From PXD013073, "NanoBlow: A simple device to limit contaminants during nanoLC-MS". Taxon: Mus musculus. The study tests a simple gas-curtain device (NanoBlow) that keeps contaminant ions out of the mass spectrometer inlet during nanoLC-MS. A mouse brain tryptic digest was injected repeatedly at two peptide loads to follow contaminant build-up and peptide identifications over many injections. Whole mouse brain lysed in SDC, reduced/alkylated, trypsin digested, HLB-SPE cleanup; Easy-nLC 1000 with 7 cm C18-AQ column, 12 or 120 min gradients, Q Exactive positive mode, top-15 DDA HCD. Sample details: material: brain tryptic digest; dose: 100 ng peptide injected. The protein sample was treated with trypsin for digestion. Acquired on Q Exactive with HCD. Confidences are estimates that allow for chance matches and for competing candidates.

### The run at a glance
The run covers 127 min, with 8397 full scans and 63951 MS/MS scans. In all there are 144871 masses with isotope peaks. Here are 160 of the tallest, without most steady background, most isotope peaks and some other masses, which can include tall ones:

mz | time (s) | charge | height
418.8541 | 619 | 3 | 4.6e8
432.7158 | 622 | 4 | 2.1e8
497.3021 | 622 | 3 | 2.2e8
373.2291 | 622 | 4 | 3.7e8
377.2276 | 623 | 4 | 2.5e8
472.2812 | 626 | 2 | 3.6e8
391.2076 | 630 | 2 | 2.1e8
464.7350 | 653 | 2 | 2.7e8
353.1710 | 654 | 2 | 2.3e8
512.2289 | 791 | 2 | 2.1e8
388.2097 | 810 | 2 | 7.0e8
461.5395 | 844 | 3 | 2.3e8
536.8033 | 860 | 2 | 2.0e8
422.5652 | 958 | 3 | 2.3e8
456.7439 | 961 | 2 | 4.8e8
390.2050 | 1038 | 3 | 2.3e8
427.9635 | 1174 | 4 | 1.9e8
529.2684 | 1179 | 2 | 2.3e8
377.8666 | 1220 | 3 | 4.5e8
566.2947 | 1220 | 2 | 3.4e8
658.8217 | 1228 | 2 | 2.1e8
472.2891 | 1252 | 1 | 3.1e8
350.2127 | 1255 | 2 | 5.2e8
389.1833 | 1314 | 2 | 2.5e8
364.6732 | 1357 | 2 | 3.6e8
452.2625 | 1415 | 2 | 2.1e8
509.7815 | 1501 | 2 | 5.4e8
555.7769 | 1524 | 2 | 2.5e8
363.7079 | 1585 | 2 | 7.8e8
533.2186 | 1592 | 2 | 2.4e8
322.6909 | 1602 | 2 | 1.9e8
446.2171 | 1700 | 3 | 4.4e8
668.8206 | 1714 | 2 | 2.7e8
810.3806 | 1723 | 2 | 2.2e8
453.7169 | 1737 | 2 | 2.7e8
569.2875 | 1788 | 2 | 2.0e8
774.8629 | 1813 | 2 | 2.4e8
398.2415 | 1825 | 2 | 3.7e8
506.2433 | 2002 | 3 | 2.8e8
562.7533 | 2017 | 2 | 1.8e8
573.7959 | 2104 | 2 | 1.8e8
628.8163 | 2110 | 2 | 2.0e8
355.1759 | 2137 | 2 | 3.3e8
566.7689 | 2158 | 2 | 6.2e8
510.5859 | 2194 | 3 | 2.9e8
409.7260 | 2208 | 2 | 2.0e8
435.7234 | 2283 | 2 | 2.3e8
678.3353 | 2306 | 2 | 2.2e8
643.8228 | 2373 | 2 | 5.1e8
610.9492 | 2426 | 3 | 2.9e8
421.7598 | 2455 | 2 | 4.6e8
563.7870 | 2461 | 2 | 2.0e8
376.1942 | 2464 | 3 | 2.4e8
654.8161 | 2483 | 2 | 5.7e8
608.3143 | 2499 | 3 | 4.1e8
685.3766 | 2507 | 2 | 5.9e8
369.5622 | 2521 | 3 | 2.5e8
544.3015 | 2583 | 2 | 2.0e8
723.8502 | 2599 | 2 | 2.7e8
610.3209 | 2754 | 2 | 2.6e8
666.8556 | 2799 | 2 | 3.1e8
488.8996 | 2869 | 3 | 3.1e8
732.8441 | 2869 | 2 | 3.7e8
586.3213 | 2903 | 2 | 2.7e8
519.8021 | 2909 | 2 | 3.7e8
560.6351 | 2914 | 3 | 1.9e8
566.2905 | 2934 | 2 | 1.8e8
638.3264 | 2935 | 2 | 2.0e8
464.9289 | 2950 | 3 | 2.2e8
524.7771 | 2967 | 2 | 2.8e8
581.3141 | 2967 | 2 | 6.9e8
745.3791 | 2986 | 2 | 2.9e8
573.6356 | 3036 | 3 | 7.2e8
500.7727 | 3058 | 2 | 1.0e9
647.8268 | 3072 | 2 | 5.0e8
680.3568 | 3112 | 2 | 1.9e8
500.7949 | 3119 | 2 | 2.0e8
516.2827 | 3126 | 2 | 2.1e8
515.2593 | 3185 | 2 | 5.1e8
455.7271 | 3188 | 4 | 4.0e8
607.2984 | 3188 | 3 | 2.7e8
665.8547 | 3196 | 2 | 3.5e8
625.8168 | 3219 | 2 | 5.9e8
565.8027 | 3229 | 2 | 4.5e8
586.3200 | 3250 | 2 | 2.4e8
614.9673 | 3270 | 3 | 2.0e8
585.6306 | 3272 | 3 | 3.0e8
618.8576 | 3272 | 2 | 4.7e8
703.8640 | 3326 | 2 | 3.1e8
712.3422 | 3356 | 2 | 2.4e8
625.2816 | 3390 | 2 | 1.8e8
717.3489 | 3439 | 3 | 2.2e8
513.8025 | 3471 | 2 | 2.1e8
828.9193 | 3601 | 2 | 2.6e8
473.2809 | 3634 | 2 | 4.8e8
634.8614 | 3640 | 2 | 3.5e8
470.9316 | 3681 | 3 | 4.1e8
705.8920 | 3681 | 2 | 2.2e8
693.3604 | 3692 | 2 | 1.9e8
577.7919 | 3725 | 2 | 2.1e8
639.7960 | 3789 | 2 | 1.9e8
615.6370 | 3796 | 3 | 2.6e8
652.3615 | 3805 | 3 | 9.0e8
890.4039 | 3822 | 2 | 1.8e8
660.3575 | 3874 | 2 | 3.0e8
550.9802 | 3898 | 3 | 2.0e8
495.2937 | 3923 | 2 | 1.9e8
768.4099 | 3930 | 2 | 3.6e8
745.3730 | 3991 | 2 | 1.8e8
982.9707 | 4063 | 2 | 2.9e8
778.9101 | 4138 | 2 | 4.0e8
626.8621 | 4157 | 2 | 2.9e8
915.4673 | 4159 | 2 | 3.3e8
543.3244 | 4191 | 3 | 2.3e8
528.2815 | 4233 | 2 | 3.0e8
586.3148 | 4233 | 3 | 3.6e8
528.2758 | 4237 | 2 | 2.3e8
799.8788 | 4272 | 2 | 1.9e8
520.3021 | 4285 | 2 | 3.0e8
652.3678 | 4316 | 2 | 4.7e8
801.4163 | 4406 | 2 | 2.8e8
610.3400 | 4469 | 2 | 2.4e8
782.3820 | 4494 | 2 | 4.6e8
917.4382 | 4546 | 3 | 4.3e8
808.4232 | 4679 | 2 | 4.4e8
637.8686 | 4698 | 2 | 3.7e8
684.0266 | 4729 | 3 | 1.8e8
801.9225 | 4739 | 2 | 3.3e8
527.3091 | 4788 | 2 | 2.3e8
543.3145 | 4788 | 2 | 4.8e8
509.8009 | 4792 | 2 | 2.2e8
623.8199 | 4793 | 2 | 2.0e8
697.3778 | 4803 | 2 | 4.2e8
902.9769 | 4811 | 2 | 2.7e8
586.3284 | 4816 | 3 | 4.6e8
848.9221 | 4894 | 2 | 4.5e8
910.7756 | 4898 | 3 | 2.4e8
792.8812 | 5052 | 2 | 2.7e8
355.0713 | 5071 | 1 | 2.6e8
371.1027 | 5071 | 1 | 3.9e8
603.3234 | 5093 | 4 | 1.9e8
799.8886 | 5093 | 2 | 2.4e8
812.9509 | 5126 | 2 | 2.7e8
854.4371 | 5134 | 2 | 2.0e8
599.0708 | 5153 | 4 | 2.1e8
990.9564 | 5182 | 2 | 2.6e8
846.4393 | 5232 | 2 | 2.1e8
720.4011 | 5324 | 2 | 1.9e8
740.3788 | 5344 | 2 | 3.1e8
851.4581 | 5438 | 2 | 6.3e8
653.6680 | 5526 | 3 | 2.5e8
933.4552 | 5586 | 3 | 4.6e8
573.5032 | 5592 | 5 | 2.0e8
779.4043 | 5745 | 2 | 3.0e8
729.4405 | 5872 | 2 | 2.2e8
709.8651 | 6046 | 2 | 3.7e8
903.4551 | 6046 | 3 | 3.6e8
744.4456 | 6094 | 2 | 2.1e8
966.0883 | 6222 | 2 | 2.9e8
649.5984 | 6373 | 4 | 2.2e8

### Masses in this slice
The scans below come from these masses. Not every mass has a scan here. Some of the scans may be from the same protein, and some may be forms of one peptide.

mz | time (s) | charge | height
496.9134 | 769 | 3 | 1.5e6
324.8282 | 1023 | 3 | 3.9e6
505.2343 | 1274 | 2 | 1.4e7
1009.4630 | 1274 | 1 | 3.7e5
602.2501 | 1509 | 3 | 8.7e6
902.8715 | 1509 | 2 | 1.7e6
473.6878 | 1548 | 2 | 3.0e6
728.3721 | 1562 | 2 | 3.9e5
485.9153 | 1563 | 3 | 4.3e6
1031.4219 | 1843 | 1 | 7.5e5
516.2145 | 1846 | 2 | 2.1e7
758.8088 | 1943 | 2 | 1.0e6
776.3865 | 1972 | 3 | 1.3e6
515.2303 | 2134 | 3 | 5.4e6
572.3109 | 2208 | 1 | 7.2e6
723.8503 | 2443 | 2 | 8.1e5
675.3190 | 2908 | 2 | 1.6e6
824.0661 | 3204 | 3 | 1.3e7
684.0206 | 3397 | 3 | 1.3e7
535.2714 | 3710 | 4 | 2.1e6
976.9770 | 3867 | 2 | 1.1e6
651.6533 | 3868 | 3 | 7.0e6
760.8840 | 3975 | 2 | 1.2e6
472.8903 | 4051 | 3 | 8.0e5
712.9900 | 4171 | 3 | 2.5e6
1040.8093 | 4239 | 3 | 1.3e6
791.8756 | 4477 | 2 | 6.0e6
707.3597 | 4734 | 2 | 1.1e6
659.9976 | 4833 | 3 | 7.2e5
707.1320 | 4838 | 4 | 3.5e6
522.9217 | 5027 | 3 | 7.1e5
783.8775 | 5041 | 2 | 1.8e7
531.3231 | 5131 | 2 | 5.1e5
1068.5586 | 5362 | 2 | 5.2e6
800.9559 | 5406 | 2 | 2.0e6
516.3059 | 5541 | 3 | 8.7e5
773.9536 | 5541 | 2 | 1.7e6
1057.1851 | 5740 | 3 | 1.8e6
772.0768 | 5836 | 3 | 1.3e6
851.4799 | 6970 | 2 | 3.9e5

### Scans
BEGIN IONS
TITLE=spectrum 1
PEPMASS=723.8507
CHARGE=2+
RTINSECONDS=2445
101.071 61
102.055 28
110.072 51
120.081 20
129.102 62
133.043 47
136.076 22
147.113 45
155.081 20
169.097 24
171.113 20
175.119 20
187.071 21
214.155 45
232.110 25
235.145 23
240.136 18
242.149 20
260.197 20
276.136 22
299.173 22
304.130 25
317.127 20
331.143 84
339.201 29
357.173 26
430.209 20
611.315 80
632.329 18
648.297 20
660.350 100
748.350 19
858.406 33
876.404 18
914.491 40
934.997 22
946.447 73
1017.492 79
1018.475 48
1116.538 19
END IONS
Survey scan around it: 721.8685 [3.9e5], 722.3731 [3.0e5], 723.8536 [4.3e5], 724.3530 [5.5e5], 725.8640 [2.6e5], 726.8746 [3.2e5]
Peak annotations:
mz,ion
147.113,y1
260.197,y2
632.329,y6
946.447,y9
1017.492,y10
171.113,b2
331.143,b3
430.209,b4
129.102,y1-18
242.149,int VAA
317.127,int GC[Carbamidomethyl]V
101.071,immonium Q
102.055,immonium E
133.043,immonium C(cam)
Matches:
1. LGC[Carbamidomethyl]VAAQN[Deamidated]GEDAIK [85%]
2. LGC[Carbamidomethyl]VAAQ[Deamidated]NGEDAIK [10%]
Same sequence; the site is what is uncertain.

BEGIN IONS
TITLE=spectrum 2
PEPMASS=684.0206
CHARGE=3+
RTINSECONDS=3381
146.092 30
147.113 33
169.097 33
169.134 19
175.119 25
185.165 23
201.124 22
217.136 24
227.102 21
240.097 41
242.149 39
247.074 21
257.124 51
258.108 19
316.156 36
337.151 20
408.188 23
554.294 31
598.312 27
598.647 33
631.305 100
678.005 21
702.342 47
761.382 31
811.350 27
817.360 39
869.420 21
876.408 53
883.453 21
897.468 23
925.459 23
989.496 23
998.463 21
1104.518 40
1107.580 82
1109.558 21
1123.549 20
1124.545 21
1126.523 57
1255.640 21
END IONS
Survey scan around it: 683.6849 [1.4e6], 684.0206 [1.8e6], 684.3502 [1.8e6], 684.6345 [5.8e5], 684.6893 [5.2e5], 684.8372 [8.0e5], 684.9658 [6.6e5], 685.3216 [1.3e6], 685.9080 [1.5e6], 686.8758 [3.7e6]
Peak annotations:
mz,ion
147.113,y1
1107.580,y11
554.294,y11(2+)
598.312,y17(3+)
257.124,b2
240.097,b2-17
337.151,b3-17
408.188,b4-17
925.459,b8-17
678.005,parent-17(3+)
598.647,y17(3+) iso1
Matches:
1. QQPALEQFPEAAAHSTPVK at M+1 [40%]
2. Q[Deamidated]QPALEQFPEAAAHSTPVK [10%]

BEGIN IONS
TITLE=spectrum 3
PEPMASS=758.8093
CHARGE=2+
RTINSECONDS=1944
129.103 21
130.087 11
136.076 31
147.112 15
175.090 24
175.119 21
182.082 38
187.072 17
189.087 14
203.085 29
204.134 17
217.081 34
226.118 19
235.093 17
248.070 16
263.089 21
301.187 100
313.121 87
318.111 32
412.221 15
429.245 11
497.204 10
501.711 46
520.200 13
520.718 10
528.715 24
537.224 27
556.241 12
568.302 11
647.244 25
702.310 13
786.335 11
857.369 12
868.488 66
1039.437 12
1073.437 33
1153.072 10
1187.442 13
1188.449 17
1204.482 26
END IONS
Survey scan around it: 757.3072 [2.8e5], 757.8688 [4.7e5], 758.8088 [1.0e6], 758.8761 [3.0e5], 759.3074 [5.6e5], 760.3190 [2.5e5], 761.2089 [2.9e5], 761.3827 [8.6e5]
Peak annotations:
mz,ion
182.082,y1
313.121,y2
217.081,b2
702.310,b6
501.711,b9(2+)
1073.437,b10
537.224,b10(2+)
1204.482,b11
556.241,b5-17
528.715,b10-17(2+)
1187.442,b11-17
189.087,a2
175.090,int AM-28
187.072,int EG
203.085,int AM
235.093,int MM-28
263.089,int MM
318.111,int DAM
136.076,immonium Y
1188.449,b11-17 iso1
Matches:
1. SENKNEGQDAMMY [99%]

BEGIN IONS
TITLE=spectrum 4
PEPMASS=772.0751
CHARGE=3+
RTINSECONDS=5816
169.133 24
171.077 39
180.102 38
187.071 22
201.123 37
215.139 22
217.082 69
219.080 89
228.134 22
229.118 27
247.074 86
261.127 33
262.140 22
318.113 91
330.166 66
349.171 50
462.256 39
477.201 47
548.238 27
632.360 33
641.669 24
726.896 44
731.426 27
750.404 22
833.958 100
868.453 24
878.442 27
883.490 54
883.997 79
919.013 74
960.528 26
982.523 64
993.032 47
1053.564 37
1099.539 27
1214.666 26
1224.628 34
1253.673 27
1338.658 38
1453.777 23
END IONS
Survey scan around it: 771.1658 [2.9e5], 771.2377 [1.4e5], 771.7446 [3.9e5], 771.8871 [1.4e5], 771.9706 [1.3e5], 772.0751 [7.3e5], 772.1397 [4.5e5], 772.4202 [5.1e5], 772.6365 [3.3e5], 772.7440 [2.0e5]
Peak annotations:
mz,ion
262.140,y2
349.171,y3
462.256,y4
632.360,y6
731.426,y7
982.523,y9
1053.564,y10
1253.673,y12
726.896,y14(2+)
833.958,y16(2+)
883.490,y17(2+)
919.013,y18(2+)
217.082,b2
330.166,b3
477.201,b4
548.238,b5
750.404,parent-64(3+)
201.123,int VT
215.139,int TL
219.080,int M[Oxidation]A
229.118,int DL
261.127,int LM[Oxidation]
883.997,y17(2+) iso1
Matches:
1. TDLM[Oxidation]AVTLAQSLAHNVGIISDK at M+1 [90%]

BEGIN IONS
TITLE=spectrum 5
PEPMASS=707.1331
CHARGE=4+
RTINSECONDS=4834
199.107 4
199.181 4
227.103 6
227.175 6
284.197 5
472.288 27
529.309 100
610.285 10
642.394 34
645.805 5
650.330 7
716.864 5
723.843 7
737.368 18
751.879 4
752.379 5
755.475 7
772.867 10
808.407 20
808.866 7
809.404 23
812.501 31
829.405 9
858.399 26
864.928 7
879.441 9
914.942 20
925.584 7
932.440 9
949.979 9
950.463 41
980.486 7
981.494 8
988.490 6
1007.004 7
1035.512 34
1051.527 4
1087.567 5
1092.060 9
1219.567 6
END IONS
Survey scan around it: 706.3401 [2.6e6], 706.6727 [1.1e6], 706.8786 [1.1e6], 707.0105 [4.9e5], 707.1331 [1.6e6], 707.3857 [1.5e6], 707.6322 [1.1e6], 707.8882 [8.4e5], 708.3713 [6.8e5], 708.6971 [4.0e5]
Peak annotations:
mz,ion
472.288,y4
529.309,y5
642.394,y6
755.475,y7
812.501,y8
925.584,y9
808.866,b16(2+)
858.399,b17(2+)
914.942,b18(2+)
950.463,b19(2+)
1007.004,b20(2+)
1035.512,b21(2+)
1092.060,b22(2+)
199.107,int PE-28
199.181,int LL-28
227.103,int PE
227.175,int LL
284.197,int AVL
Matches:
1. GNPEPSVHC[Carbamidomethyl]ARPEGGAVLALGLLGPVTR at M+1 [90%]

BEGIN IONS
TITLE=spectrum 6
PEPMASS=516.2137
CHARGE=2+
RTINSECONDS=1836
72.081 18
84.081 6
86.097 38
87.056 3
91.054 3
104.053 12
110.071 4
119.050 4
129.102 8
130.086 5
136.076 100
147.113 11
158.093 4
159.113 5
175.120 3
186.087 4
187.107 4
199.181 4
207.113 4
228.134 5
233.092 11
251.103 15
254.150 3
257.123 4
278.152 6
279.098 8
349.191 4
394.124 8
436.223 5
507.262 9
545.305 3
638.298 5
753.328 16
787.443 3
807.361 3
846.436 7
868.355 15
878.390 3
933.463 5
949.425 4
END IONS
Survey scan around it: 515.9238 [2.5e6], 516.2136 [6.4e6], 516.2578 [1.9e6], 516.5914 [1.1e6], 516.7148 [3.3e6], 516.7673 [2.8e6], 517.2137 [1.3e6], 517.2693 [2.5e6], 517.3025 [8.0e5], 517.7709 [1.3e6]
Peak annotations:
mz,ion
147.113,y1
278.152,y2
349.191,y3
436.223,y4
507.262,y5
638.298,y6
753.328,y7
868.355,y8
279.098,b2
394.124,b3
129.102,y1-18
130.086,y1-17
251.103,a2
84.081,immonium K-17
104.053,immonium M
136.076,immonium Y
Matches:
1. YDDMASAMK [99%]

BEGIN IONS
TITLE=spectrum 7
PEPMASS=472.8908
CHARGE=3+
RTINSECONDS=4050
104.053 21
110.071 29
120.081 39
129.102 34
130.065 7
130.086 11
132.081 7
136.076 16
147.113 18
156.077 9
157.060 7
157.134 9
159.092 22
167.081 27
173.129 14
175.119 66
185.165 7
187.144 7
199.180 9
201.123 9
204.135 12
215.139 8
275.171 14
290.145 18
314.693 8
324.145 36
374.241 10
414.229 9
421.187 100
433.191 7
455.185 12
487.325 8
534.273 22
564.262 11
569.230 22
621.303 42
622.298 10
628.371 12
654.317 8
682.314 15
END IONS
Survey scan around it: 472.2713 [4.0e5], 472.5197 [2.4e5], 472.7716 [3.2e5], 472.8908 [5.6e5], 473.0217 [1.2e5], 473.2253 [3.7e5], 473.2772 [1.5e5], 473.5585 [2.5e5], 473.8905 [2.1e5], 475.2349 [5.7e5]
Peak annotations:
mz,ion
175.119,y1
290.145,y2
421.187,y3
534.273,y4
621.303,y5
324.145,b2
455.185,b3
569.230,b4
682.314,b5
564.262,b9(2+)
433.191,b7-18(2+)
654.317,a5
173.129,int SL-28
201.123,int SL
104.053,immonium M
110.071,immonium H
159.092,immonium W
Matches:
1. WHMNLNSLMDR [99%]

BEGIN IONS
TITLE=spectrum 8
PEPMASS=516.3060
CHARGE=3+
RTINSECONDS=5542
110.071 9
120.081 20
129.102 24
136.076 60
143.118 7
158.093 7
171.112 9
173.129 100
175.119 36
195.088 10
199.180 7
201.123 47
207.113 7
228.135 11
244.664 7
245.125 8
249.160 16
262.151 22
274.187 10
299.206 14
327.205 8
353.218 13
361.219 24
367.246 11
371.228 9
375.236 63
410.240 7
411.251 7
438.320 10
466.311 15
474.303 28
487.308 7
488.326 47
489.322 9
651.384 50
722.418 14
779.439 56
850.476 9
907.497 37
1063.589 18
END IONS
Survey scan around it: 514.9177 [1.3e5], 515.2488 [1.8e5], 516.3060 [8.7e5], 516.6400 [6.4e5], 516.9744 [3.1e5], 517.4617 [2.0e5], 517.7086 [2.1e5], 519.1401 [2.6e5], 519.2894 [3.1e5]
Peak annotations:
mz,ion
175.119,y1
262.151,y2
375.236,y3
488.326,y4
244.664,y4(2+)
651.384,y5
722.418,y6
779.439,y7
850.476,y8
907.497,y9
1063.589,y11
201.123,b2
371.228,b4
158.093,y1-17
245.125,y2-17
353.218,b4-18
173.129,a2
143.118,int IG-28
171.112,int IG
228.135,int GIG
327.205,int GIGV
136.076,immonium Y
Matches:
1. SIIGIGVGAGAYILSR [99%]

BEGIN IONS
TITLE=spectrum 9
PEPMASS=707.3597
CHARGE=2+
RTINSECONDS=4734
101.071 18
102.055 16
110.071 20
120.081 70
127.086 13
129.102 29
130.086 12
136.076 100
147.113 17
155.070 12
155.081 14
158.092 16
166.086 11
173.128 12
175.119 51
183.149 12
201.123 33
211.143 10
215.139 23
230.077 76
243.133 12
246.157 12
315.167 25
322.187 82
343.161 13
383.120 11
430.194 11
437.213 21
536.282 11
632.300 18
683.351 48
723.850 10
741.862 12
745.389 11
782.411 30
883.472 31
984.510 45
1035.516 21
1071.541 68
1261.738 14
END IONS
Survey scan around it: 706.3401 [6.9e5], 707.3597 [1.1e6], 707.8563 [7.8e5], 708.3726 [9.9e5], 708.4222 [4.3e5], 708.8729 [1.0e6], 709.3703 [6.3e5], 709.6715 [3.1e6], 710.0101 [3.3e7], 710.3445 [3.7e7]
Peak annotations:
mz,ion
175.119,y1
322.187,y2
437.213,y3
536.282,y4
683.351,y5
782.411,y6
883.472,y7
984.510,y8
1071.541,y9
230.077,b3
343.161,b4
430.194,b5
158.092,y1-17
315.167,a4
173.128,int LS-28
201.123,int LS
120.081,immonium F
Matches:
1. GGDLSTTVFVDFR [99%]

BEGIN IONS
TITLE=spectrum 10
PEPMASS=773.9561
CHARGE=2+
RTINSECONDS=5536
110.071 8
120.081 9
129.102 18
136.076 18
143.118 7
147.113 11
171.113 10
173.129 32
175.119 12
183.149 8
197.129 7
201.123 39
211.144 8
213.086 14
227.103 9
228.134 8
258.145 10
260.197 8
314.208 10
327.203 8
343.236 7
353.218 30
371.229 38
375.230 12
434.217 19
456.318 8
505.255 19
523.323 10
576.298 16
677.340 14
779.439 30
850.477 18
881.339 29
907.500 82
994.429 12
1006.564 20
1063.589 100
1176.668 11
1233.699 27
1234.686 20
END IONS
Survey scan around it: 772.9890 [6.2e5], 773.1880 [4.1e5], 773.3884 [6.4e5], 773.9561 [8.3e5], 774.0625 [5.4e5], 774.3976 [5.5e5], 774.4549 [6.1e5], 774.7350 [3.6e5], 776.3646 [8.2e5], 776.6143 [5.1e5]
Same neutral mass as scan 8, at another charge and at about the same time. Recurring here: that scan's b2, b4, y1, y3, y7, y8, y9 and y11.
Peak annotations:
mz,ion
175.119,y1
375.230,y3
779.439,y7
850.477,y8
907.500,y9
1006.564,y10
1063.589,y11
1176.668,y12
1233.699,y13
201.123,b2
314.208,b3
371.229,b4
353.218,b4-18
523.323,b6-18
173.129,a2
343.236,a4
143.118,int IG-28
171.113,int IG
228.134,int GIG
327.203,int GIGV
136.076,immonium Y
Matches:
1. SIIGIGVGAGAYILSR [99%]

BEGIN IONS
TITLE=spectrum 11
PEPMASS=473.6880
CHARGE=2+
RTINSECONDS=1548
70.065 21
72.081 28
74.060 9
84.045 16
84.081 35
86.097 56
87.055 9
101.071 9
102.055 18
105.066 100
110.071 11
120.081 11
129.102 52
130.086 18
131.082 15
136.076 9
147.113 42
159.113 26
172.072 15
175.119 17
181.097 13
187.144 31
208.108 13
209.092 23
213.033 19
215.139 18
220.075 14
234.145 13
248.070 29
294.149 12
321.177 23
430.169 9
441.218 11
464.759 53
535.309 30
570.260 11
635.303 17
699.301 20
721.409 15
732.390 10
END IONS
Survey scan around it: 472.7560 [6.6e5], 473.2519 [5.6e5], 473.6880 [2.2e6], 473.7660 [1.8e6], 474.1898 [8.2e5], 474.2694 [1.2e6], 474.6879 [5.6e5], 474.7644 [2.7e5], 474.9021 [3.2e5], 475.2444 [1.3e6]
Peak annotations:
mz,ion
147.113,y1
294.149,y2
441.218,y3
570.260,y4
699.301,y5
430.169,y6(2+)
248.070,b2
129.102,y1-18
130.086,y1-17
635.303,y5-64
220.075,a2
84.045,immonium E-18
84.081,immonium K-17
102.055,immonium E
120.081,immonium F
Matches:
1. SC[Carbamidomethyl]EEFM[Oxidation]K [99%]

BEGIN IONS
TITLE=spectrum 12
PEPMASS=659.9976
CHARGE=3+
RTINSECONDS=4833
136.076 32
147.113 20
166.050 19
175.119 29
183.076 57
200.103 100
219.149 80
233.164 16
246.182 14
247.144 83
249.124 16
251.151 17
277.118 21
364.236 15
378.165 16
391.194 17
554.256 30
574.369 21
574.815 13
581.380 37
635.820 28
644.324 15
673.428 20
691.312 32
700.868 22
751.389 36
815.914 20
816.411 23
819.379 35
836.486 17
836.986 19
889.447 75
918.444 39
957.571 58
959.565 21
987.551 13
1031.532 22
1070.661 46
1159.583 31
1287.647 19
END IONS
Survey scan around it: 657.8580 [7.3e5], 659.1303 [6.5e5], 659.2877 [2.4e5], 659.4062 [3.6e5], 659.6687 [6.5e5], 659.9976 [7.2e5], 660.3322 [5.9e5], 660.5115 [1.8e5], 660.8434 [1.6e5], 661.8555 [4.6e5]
Peak annotations:
mz,ion
175.119,y1
391.194,y3
554.256,y4
691.312,y5
819.379,y6
918.444,y7
1031.532,y8
1159.583,y9
1287.647,y10
644.324,y10(2+)
700.868,y11(2+)
751.389,y12(2+)
815.914,y13(2+)
889.447,y14(2+)
200.103,b2
635.820,y10-17(2+)
183.076,b2-17
249.124,int FE-28
277.118,int FE
378.165,int FET
136.076,immonium Y
816.411,y13(2+) iso1
Matches:
1. AQFETLQQLVQHYSER at M+1 [90%]

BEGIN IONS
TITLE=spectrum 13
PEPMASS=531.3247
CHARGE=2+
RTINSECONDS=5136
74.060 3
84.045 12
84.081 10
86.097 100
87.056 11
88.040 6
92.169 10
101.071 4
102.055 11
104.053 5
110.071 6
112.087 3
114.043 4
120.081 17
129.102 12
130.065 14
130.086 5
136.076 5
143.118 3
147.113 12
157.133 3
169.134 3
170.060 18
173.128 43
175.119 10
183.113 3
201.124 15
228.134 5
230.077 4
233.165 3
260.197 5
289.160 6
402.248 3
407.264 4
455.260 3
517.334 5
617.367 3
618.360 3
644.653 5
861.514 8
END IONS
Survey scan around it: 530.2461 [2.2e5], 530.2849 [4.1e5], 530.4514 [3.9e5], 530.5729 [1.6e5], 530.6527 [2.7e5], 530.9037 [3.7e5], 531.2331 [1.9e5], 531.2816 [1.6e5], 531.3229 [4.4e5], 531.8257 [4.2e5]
Peak annotations:
mz,ion
147.113,y1
260.197,y2
407.264,y3
861.514,y7
201.124,b2
129.102,y1-18
130.086,y1-17
617.367,y5-17
183.113,b2-18
173.128,a2
228.134,int LN
455.260,int LNLN
84.081,immonium K-17
86.097,immonium L/I
87.056,immonium N
120.081,immonium F
Matches:
1. SLNLNIFLK [70%]

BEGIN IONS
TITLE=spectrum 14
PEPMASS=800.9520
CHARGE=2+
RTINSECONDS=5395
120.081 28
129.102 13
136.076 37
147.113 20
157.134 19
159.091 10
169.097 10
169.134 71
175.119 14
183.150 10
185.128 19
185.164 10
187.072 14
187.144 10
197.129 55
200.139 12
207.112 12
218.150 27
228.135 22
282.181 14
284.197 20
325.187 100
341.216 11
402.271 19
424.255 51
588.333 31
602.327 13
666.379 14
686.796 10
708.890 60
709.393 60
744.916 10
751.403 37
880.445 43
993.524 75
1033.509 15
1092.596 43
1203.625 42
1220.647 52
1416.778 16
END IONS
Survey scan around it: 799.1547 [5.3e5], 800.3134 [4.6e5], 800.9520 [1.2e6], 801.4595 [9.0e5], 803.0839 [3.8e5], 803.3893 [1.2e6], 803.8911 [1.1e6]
Peak annotations:
mz,ion
147.113,y1
218.150,y2
402.271,y4
588.333,y6
751.403,y7
880.445,y8
993.524,y9
1092.596,y10
1220.647,y11
1416.778,y13
708.890,y13(2+)
185.128,b2
282.181,b3
129.102,y1-18
200.139,y2-18
1203.625,y11-17
157.134,a2
169.097,int AP
169.134,int PV-28
187.072,int GE
197.129,int PV
228.135,int VQ
325.187,int PVQ
341.216,int QVL
424.255,int PVQV
666.379,int PVQVLE
136.076,immonium Y
709.393,y13(2+) iso1
Matches:
1. LAPVQVLEYGEAIAK [99%]

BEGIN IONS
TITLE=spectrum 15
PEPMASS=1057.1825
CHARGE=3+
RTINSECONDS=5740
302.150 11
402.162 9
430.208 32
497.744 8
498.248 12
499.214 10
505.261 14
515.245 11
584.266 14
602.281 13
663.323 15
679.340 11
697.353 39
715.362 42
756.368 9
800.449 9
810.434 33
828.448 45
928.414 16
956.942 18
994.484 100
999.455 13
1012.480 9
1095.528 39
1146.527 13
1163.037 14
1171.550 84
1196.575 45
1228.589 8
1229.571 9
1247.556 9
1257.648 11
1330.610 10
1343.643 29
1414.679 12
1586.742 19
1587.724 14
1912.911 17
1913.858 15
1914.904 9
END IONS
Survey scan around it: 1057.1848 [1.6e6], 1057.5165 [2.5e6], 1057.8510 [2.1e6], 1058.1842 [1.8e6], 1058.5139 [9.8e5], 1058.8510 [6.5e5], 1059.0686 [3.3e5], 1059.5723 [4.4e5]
Peak annotations:
mz,ion
505.261,y5
663.323,y7
994.484,y10
497.744,y10(2+)
1095.528,y11
1196.575,y12
1343.643,y13
1414.679,y14
1586.742,y16
1912.911,y19
956.942,y19(2+)
1171.550,y23(2+)
515.245,b6
602.281,b7
715.362,b8
828.448,b9
1257.648,b13
1012.480,y20-17(2+)
1163.037,y23-17(2+)
584.266,b7-18
697.353,b8-18
810.434,b9-18
800.449,a9
302.150,int PGF
402.162,int TQGD
430.208,int PGFQ
499.214,int PTQGD
Matches:
1. LGGSAESLIPGFQPTQGDAFTTPSFSAGTAEK [90%]

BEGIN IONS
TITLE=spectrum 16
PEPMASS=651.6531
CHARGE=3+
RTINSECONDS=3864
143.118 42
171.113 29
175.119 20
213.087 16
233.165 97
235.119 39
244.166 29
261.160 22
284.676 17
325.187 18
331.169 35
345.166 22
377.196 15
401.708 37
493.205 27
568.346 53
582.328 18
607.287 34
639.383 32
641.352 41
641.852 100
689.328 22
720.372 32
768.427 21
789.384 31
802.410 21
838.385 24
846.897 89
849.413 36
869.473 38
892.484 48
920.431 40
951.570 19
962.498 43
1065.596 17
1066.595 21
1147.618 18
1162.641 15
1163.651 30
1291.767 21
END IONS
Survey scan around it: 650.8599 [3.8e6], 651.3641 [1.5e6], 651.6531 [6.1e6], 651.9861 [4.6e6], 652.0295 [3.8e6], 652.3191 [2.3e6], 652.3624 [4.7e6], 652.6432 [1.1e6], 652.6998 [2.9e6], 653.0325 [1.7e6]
Peak annotations:
mz,ion
175.119,y1
377.196,y3
607.287,y5
720.372,y6
849.413,y7
962.498,y8
1147.618,y10
789.384,y14(2+)
846.897,y15(2+)
920.431,y16(2+)
261.160,b2
838.385,y15-17(2+)
233.165,a2
Matches:
1. LFDSNNDGKLELTEMAR [99%]

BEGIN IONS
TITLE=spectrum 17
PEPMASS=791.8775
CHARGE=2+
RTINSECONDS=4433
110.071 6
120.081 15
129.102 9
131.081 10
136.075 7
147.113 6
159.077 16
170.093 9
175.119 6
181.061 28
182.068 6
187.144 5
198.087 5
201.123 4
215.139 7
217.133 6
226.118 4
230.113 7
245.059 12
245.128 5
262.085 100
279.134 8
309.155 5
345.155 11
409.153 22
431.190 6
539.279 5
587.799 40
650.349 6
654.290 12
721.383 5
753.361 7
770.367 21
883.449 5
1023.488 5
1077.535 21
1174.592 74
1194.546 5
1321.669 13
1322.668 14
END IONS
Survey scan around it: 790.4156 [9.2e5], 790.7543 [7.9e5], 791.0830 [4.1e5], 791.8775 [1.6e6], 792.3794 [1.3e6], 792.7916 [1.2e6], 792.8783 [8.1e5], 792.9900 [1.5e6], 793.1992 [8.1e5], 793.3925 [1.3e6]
Peak annotations:
mz,ion
147.113,y1
654.290,y5
753.361,y6
1077.535,y9
1174.592,y10
587.799,y10(2+)
1321.669,y11
262.085,b2
409.153,b3
129.102,y1-18
198.087,b2-64
245.059,b2-17
345.155,b3-64
217.133,int FP-28
245.128,int FP
309.155,int PPN
650.349,int PPNLVE
120.081,immonium F
1322.668,y11 iso1
Matches:
1. NM[Oxidation]FPPNLVEAC[Carbamidomethyl]FK [99%]

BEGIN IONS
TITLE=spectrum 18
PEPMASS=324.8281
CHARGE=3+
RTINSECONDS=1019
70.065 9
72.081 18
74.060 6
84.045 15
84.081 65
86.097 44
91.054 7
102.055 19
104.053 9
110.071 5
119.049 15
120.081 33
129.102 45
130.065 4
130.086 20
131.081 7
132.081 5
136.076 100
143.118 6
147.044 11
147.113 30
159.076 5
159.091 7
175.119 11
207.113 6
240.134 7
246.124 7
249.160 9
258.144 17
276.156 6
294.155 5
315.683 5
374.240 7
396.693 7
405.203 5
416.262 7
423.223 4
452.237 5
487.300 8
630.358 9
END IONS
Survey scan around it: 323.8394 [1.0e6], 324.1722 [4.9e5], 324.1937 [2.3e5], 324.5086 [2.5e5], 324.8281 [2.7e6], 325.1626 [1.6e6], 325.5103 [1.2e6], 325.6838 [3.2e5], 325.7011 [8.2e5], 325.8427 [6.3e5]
Peak annotations:
mz,ion
147.113,y1
74.060,y1(2+)
276.156,y2
423.223,y3
405.203,y6(2+)
129.102,y1-18
130.086,y1-17
258.144,y2-18
396.693,y6-17(2+)
84.045,immonium E-18
84.081,immonium K-17
102.055,immonium E
120.081,immonium F
136.076,immonium Y
Matches:
1. YKEEFEK [99%]

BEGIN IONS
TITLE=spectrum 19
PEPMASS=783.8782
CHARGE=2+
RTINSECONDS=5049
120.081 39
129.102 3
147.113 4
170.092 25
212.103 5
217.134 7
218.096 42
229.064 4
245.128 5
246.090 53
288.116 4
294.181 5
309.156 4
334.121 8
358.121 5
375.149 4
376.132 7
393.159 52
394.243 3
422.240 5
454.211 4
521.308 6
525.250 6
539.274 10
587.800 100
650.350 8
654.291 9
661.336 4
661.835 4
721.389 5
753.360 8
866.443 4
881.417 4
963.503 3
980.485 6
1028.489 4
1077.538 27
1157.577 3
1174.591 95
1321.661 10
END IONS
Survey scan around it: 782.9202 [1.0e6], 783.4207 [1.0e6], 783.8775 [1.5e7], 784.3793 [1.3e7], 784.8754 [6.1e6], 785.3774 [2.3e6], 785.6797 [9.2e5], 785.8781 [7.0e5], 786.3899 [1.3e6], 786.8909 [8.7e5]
Compared with scan 17, this peptide measures about 16.00 Da lighter. Shared peaks include that scan's y1, y5, y6, y9, y10, y10(2+) and y11. Moved by the same mass: that scan's b2 to 246.090, b3 to 393.159.
Peak annotations:
mz,ion
147.113,y1
294.181,y2
454.211,y3
525.250,y4
654.291,y5
753.360,y6
866.443,y7
980.485,y8
1077.538,y9
539.274,y9(2+)
1174.591,y10
587.800,y10(2+)
1321.661,y11
661.336,y11(2+)
246.090,b2
393.159,b3
129.102,y1-18
229.064,b2-17
375.149,b3-18
376.132,b3-17
218.096,a2
212.103,int PN
217.134,int FP-28
245.128,int FP
309.156,int PPN
422.240,int PPNL
521.308,int PPNLV
650.350,int PPNLVE
120.081,immonium F
661.835,y11(2+) iso1
Matches:
1. NMFPPNLVEAC[Carbamidomethyl]FK [99%]

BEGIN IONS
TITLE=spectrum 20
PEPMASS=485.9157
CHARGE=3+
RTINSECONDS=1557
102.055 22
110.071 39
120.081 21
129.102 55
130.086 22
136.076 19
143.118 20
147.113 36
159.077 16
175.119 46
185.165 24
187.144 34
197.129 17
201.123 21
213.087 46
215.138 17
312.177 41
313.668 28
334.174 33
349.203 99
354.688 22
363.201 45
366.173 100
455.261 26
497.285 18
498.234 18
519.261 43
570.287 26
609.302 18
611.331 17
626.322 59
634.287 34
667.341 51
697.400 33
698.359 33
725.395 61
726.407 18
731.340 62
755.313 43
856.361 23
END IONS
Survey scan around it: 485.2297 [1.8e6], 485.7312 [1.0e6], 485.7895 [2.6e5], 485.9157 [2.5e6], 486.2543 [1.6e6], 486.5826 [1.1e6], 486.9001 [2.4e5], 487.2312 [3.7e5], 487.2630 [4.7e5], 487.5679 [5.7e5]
Peak annotations:
mz,ion
147.113,y1
519.261,y5
634.287,y6
731.340,y7
366.173,y7(2+)
497.285,b4
626.322,b5
313.668,b5(2+)
725.395,b6
363.201,b6(2+)
129.102,y1-18
130.086,y1-17
455.261,y5-64
570.287,y6-64
667.341,y7-64
334.174,y7-64(2+)
609.302,b5-17
354.688,b6-17(2+)
697.400,a6
498.234,int RPDE
102.055,immonium E
Matches:
1. KRPDEVPDAGPM[Oxidation]K [99%]

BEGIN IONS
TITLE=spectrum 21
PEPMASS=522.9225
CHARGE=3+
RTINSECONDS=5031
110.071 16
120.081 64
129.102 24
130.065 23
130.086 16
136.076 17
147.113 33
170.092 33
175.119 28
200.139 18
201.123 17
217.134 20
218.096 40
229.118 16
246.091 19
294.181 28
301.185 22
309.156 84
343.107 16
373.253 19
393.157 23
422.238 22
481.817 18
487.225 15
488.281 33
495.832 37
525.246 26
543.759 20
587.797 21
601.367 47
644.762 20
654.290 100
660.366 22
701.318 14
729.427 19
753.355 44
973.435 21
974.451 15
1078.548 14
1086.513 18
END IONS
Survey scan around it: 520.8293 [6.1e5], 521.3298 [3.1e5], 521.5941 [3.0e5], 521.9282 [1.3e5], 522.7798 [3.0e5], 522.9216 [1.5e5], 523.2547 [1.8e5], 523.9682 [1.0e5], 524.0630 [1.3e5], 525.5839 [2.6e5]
The same neutral mass as scan 19, in a different charge state and at about the same time. Shared peaks include scan 19's b2, b3, y1, y2, y4, y5, y6 and y10(2+).
Peak annotations:
mz,ion
147.113,y1
294.181,y2
525.246,y4
654.290,y5
753.355,y6
587.797,y10(2+)
246.091,b2
393.157,b3
701.318,b6
129.102,y1-18
130.086,y1-17
218.096,a2
309.156,int PPN
422.238,int PPNL
120.081,immonium F
Matches:
1. NMFPPNLVEAC[Carbamidomethyl]FK [99%]

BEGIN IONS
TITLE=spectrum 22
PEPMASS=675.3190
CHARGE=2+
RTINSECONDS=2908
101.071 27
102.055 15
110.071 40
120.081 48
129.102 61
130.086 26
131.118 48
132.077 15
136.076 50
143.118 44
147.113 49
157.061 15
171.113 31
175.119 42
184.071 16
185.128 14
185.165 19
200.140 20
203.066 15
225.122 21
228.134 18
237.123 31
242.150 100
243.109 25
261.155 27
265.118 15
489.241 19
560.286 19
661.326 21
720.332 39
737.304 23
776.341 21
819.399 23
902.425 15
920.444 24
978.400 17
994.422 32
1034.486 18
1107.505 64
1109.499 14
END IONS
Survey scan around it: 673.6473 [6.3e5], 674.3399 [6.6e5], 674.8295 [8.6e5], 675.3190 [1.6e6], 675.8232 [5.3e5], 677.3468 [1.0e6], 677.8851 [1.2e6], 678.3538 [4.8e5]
Peak annotations:
mz,ion
147.113,y1
261.155,y2
720.332,y6
819.399,y7
920.444,y8
1034.486,y9
203.066,b2
129.102,y1-18
130.086,y1-17
902.425,y8-18
Matches:
1. SDLNTVC[Carbamidomethyl]DALNK [99%]

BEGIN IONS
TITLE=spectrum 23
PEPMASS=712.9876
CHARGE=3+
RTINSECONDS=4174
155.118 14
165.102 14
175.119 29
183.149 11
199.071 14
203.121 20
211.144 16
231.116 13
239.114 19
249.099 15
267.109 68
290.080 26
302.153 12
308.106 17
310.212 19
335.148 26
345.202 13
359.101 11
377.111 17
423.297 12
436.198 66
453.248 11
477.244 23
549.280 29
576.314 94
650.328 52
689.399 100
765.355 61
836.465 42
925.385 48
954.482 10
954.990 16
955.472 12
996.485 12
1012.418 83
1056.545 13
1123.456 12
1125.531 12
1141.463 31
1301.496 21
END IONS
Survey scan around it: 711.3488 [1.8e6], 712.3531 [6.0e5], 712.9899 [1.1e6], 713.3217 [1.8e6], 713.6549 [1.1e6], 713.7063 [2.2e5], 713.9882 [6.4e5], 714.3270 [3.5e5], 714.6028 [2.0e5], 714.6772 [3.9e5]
Peak annotations:
mz,ion
175.119,y1
335.148,y2
436.198,y3
549.280,y4
650.328,y5
765.355,y6
925.385,y7
1012.418,y8
1141.463,y9
1301.496,y10
267.109,b2
477.244,b4
576.314,b5
689.399,b6
345.202,b6(2+)
836.465,b7
1125.531,b9
1123.456,y9-18
249.099,b2-18
239.114,a2
183.149,int PL-28
211.144,int PL
290.080,int C[Carbamidomethyl]E
308.106,int FC[Carbamidomethyl]
310.212,int PLV
359.101,int C[Carbamidomethyl]ES-18
377.111,int C[Carbamidomethyl]ES
423.297,int PLVL
Matches:
1. HEPLVLFC[Carbamidomethyl]ESC[Carbamidomethyl]DTLTC[Carbamidomethyl]R [99%]

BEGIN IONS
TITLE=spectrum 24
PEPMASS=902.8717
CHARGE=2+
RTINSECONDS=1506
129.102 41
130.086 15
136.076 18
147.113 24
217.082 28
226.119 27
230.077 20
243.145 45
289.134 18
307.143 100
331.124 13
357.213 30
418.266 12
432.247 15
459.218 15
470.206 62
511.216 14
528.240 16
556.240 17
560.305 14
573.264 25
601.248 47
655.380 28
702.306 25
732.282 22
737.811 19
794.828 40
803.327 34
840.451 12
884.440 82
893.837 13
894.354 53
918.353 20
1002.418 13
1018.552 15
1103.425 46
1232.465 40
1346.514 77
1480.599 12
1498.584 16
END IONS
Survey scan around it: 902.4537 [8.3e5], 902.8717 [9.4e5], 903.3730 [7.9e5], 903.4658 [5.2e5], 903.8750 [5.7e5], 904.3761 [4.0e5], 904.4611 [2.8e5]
Relative to scan 3, the neutral mass is about 288.12 Da heavier. Shared peaks include scan 3's b2 and b6. Moved by the same mass: that scan's y1 to 470.206 (y3 here), y2 to 601.248 (y4 here).
Peak annotations:
mz,ion
147.113,y1
307.143,y2
470.206,y3
601.248,y4
732.282,y5
803.327,y6
918.353,y7
1103.425,y9
1232.465,y10
1346.514,y11
737.811,y12(2+)
794.828,y13(2+)
217.082,b2
331.124,b3
459.218,b4
573.264,b5
702.306,b6
1002.418,b9
1498.584,b13
129.102,y1-18
130.086,y1-17
289.134,y2-18
556.240,b5-17
1480.599,b13-18
894.354,parent-17(2+)
243.145,int NK
136.076,immonium Y
Matches:
1. SENKNEGQDAMMYC[Carbamidomethyl]K [99%]

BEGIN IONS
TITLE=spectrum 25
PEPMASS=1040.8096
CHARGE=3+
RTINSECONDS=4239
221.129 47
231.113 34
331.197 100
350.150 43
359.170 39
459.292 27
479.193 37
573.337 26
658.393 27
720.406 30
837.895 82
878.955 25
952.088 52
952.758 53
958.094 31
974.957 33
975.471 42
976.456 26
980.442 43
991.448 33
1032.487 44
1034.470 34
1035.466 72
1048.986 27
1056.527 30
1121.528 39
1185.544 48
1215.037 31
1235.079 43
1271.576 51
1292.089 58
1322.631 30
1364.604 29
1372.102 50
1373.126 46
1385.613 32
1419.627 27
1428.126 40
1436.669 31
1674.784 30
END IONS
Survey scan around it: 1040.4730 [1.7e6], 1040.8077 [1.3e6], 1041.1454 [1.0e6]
Peak annotations:
mz,ion
331.197,y3
459.292,y4
573.337,y5
720.406,y6
1322.631,y13
1436.669,y14
974.957,y18(2+)
1185.544,y21(2+)
1235.079,y22(2+)
1292.089,y23(2+)
1372.102,y24(2+)
991.448,y26(3+)
231.113,b2-18
359.170,b3-18
221.129,a2
1034.470,parent-18(3+)
Matches:
1. FTQC[Carbamidomethyl]NVEEYHDFLNSGGGAC[Carbamidomethyl]LFNKPSK at M+1 [90%]

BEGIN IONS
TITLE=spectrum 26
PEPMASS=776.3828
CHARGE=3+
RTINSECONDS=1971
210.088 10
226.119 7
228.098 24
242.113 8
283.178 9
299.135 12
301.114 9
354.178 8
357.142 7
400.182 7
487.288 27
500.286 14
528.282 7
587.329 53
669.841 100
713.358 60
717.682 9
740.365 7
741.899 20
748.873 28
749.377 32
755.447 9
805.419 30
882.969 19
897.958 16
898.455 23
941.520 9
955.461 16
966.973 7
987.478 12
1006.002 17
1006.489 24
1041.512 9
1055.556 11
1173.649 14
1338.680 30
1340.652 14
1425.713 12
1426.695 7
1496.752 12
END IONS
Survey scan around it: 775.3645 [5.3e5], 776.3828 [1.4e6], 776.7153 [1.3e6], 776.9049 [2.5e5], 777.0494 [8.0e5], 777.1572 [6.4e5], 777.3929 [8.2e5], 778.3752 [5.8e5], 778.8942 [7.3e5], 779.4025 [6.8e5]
Peak annotations:
mz,ion
500.286,y5
755.447,y7
941.520,y9
1055.556,y10
528.282,y10(2+)
1338.680,y13
669.841,y13(2+)
1425.713,y14
713.358,y14(2+)
1496.752,y15
748.873,y15(2+)
805.419,y16(2+)
897.958,y18(2+)
955.461,y19(2+)
1006.002,y20(2+)
1041.512,y21(2+)
740.365,y15-17(2+)
228.098,b3-18
299.135,b4-18
400.182,b5-18
242.113,int SPG
301.114,int DGQ
354.178,int PGQA
749.377,y15(2+) iso1
898.455,y18(2+) iso1
Matches:
1. ASSATDGQLASPGENGEVRPGQAK [99%]

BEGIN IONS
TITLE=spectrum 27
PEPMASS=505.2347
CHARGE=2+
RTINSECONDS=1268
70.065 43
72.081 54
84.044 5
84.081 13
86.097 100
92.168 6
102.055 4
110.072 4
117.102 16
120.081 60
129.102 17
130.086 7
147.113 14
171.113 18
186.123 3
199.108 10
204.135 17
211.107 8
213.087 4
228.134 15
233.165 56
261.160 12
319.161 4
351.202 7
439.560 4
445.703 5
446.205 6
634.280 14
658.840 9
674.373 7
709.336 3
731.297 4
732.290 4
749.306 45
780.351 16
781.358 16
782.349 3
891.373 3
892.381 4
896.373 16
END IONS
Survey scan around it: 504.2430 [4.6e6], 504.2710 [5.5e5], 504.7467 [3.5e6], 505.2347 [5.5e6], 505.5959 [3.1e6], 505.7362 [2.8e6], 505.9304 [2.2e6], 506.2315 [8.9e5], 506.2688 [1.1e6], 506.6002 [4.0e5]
Peak annotations:
mz,ion
147.113,y1
204.135,y2
319.161,y3
634.280,y6
749.306,y7
896.373,y8
261.160,b2
129.102,y1-18
130.086,y1-17
186.123,y2-18
731.297,y7-18
233.165,a2
84.081,immonium K-17
86.097,immonium L/I
120.081,immonium F
Matches:
1. LFDSNNDGK [99%]

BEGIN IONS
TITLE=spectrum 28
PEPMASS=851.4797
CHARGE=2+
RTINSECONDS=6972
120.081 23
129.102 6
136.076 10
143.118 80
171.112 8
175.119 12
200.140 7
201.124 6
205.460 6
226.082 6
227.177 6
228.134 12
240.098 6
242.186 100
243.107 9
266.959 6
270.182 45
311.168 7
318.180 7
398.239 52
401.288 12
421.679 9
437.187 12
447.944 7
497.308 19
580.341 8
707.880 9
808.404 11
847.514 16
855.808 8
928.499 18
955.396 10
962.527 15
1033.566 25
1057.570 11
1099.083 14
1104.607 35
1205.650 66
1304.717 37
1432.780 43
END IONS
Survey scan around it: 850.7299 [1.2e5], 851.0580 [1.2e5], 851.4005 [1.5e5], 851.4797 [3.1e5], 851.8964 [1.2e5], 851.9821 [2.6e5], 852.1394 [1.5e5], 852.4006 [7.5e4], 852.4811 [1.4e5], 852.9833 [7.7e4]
Peak annotations:
mz,ion
175.119,y1
401.288,y3
847.514,y7
962.527,y8
1033.566,y9
1104.607,y10
1205.650,y11
1304.717,y12
1432.780,y13
171.112,b1
270.182,b2
398.239,b3
497.308,b4
707.880,y13-18(2+)
580.341,b5-18
143.118,a1
242.186,a2
200.140,int VQ-28
201.124,int VT
227.177,int LI
228.134,int VQ
120.081,immonium F
Matches:
1. [Carbamidomethyl]-IVQVTAADAFLDLIR [85%]

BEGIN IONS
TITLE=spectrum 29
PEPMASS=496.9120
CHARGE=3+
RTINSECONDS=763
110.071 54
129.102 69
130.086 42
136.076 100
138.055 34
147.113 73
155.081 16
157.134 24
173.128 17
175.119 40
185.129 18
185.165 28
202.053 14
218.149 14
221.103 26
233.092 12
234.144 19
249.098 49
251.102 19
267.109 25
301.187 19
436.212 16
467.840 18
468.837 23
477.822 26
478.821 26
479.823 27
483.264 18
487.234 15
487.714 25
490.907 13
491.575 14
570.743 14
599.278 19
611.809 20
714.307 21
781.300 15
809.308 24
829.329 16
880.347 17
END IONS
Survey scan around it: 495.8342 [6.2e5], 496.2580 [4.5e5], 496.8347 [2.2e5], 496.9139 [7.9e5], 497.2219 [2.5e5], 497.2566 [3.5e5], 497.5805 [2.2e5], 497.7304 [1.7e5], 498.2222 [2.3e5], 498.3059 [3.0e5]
Peak annotations:
mz,ion
147.113,y1
218.149,y2
483.264,y9(2+)
611.809,y12(2+)
267.109,b2
129.102,y1-18
130.086,y1-17
249.098,b2-18
570.743,b11-18(2+)
490.907,parent-18(3+)
110.071,immonium H
Matches:
1. EHAADGPQHQSLAK [90%]

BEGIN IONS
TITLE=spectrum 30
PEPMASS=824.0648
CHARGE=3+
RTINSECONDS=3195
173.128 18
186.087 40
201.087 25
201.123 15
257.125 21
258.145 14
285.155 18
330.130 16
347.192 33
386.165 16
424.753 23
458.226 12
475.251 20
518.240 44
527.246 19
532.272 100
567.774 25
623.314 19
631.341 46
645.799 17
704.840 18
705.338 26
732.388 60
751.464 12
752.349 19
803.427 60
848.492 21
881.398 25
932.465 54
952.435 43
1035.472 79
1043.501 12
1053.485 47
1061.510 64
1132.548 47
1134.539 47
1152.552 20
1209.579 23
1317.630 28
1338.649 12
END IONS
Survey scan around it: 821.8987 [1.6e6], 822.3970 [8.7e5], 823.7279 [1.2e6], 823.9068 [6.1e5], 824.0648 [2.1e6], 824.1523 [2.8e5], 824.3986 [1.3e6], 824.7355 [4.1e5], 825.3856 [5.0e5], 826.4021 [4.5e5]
Peak annotations:
mz,ion
347.192,y3
475.251,y4
532.272,y5
631.341,y6
732.388,y7
803.427,y8
932.465,y9
1061.510,y10
1132.548,y11
1317.630,y13
201.123,b2
623.314,b6
881.398,b8
952.435,b9
1053.485,b10
527.246,b10(2+)
1152.552,b11
1209.579,b12
704.840,b14(2+)
258.145,y2-18
458.226,y4-17
1043.501,y10-18
1035.472,b10-18
518.240,b10-18(2+)
1134.539,b11-18
567.774,b11-18(2+)
173.128,a2
186.087,int GQ
201.087,int AE
257.125,int GQA
285.155,int VGQ
330.130,int AEE
386.165,int GQAE
705.338,b14(2+) iso1
Matches:
1. VTVDHAEEATVGQAEEATVGQAEK at M+1 [90%]

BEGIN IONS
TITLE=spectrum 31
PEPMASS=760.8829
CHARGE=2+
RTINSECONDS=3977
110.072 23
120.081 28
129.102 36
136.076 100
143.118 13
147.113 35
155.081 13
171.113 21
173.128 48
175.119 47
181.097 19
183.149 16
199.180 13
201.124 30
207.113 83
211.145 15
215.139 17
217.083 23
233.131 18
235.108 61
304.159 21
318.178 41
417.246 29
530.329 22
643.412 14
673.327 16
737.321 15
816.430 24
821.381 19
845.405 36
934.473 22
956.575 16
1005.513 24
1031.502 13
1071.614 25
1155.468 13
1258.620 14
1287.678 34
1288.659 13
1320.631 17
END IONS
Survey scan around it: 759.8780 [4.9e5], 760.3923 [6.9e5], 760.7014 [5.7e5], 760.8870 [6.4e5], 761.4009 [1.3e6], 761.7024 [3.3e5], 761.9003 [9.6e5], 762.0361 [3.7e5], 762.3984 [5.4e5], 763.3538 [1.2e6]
Peak annotations:
mz,ion
175.119,y1
304.159,y2
821.381,y7
934.473,y8
1005.513,y9
1320.631,y12
201.124,b2
173.128,a2
120.081,immonium F
Matches:
1. TVSDLALQNAFGER [90%]

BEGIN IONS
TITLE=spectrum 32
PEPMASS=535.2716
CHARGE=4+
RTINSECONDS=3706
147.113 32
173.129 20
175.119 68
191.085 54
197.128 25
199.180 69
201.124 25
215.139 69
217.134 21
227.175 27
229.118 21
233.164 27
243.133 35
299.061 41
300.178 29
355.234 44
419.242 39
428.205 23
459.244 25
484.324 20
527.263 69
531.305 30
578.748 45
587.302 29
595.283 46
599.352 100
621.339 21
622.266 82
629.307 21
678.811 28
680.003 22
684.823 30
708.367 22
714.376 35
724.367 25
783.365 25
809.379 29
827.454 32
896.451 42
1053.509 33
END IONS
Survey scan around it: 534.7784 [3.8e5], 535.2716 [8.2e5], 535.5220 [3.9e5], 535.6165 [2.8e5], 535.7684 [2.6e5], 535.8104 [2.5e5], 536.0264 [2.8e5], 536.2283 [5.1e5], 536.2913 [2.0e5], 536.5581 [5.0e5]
Peak annotations:
mz,ion
175.119,y1
459.244,y3
587.302,y4
724.367,y5
428.205,y6(2+)
578.748,y9(2+)
622.266,y10(2+)
678.811,y11(2+)
595.283,y15(3+)
227.175,b2
355.234,b3
199.180,a2
Matches:
1. ILQVAQELSGEDMHQFHR [99%]

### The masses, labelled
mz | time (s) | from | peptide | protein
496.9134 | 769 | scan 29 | EHAADGPQHQSLAK | Akap12
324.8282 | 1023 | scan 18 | YKEEFEK | Lasp1
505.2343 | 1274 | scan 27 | LFDSNNDGK | Calb1
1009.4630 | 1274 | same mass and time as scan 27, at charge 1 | LFDSNNDGK | Calb1
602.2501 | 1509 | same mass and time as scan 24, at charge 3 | SENKNEGQDAMMYC[Carbamidomethyl]K | Nptn
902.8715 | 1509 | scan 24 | SENKNEGQDAMMYC[Carbamidomethyl]K | Nptn
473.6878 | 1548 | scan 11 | SC[Carbamidomethyl]EEFM[Oxidation]K | Calb1
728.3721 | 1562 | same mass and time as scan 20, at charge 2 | KRPDEVPDAGPM[Oxidation]K | a variant or close relative of Nptn
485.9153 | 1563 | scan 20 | KRPDEVPDAGPM[Oxidation]K | a variant or close relative of Nptn
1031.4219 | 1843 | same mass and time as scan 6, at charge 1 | YDDMASAMK | Ywhah
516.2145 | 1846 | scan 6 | YDDMASAMK | Ywhah
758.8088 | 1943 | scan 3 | SENKNEGQDAMMY | Nptn
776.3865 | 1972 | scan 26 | ASSATDGQLASPGENGEVRPGQAK | Prkce
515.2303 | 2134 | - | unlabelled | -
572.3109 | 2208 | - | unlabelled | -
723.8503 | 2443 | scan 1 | LGC[Carbamidomethyl]VAAQN[Deamidated]GEDAIK (site uncertain) | Prkce
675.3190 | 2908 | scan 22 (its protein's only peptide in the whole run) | SDLNTVC[Carbamidomethyl]DALNK | Tph2 (rests on one peptide)
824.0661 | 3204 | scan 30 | VTVDHAEEATVGQAEEATVGQAEK at M+1 | Akap5
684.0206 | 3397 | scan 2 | QQPALEQFPEAAAHSTPVK at M+1 (only a guess) | Epb41l3, if the peptide is right
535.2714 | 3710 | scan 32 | ILQVAQELSGEDMHQFHR | Tsnax
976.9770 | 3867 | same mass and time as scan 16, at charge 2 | LFDSNNDGKLELTEMAR | Calb1
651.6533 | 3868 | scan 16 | LFDSNNDGKLELTEMAR | Calb1
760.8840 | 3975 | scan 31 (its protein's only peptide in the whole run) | TVSDLALQNAFGER | Prickle2 (rests on one peptide)
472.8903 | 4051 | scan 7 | WHMNLNSLMDR | Endod1
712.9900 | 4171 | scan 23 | HEPLVLFC[Carbamidomethyl]ESC[Carbamidomethyl]DTLTC[Carbamidomethyl]R | Trim28
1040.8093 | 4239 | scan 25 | FTQC[Carbamidomethyl]NVEEYHDFLNSGGGAC[Carbamidomethyl]LFNKPSK at M+1 | Adam22
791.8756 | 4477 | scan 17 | NM[Oxidation]FPPNLVEAC[Carbamidomethyl]FK | Slc1a3 (or a close relative)
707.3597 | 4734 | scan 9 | GGDLSTTVFVDFR | Slc8a1
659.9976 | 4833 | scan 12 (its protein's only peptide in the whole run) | AQFETLQQLVQHYSER at M+1 | Fyn (rests on one peptide)
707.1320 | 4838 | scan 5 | GNPEPSVHC[Carbamidomethyl]ARPEGGAVLALGLLGPVTR at M+1 | Icam5
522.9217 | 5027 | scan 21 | NMFPPNLVEAC[Carbamidomethyl]FK | Slc1a3 (or a close relative)
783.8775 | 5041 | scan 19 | NMFPPNLVEAC[Carbamidomethyl]FK | Slc1a3 (or a close relative)
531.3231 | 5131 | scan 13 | SLNLNIFLK (uncertain) | Inf2, if the peptide is right
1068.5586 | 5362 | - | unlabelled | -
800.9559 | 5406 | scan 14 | LAPVQVLEYGEAIAK | Sorbs1
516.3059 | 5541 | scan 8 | SIIGIGVGAGAYILSR | Ndrg3
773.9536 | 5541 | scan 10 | SIIGIGVGAGAYILSR | Ndrg3
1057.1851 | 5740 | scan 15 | LGGSAESLIPGFQPTQGDAFTTPSFSAGTAEK | Aak1
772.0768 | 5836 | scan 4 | TDLM[Oxidation]AVTLAQSLAHNVGIISDK at M+1 | Adam22
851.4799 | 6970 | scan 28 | [Carbamidomethyl]-IVQVTAADAFLDLIR | Slc1a3

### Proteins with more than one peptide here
- Scans 1 and 26: 2 peptides of Protein kinase C epsilon type (Prkce, P16054). These scans cover residues 378-401 and 650-663 of its 737 residues.
- Scans 3, 20 and 24: 3 peptides of Neuroplastin (Nptn, P97300) or of its close relatives.
- Scans 4 and 25: 2 peptides of Disintegrin and metalloproteinase domain-containing protein 22 (Adam22, Q9R1V6). These scans cover residues 361-382 and 412-438 of its 904 residues.
- Scans 11, 16 and 27: 3 peptides of Calbindin (Calb1, P12658). These scans cover residues 99-105 and 153-169 of its 261 residues.
- Scans 17, 19, 21 and 28: 2 peptides of Excitatory amino acid transporter 1 (Slc1a3, P56564). These scans cover residues 161-188 of its 543 residues. 1 of the peptides could also come from a close relative.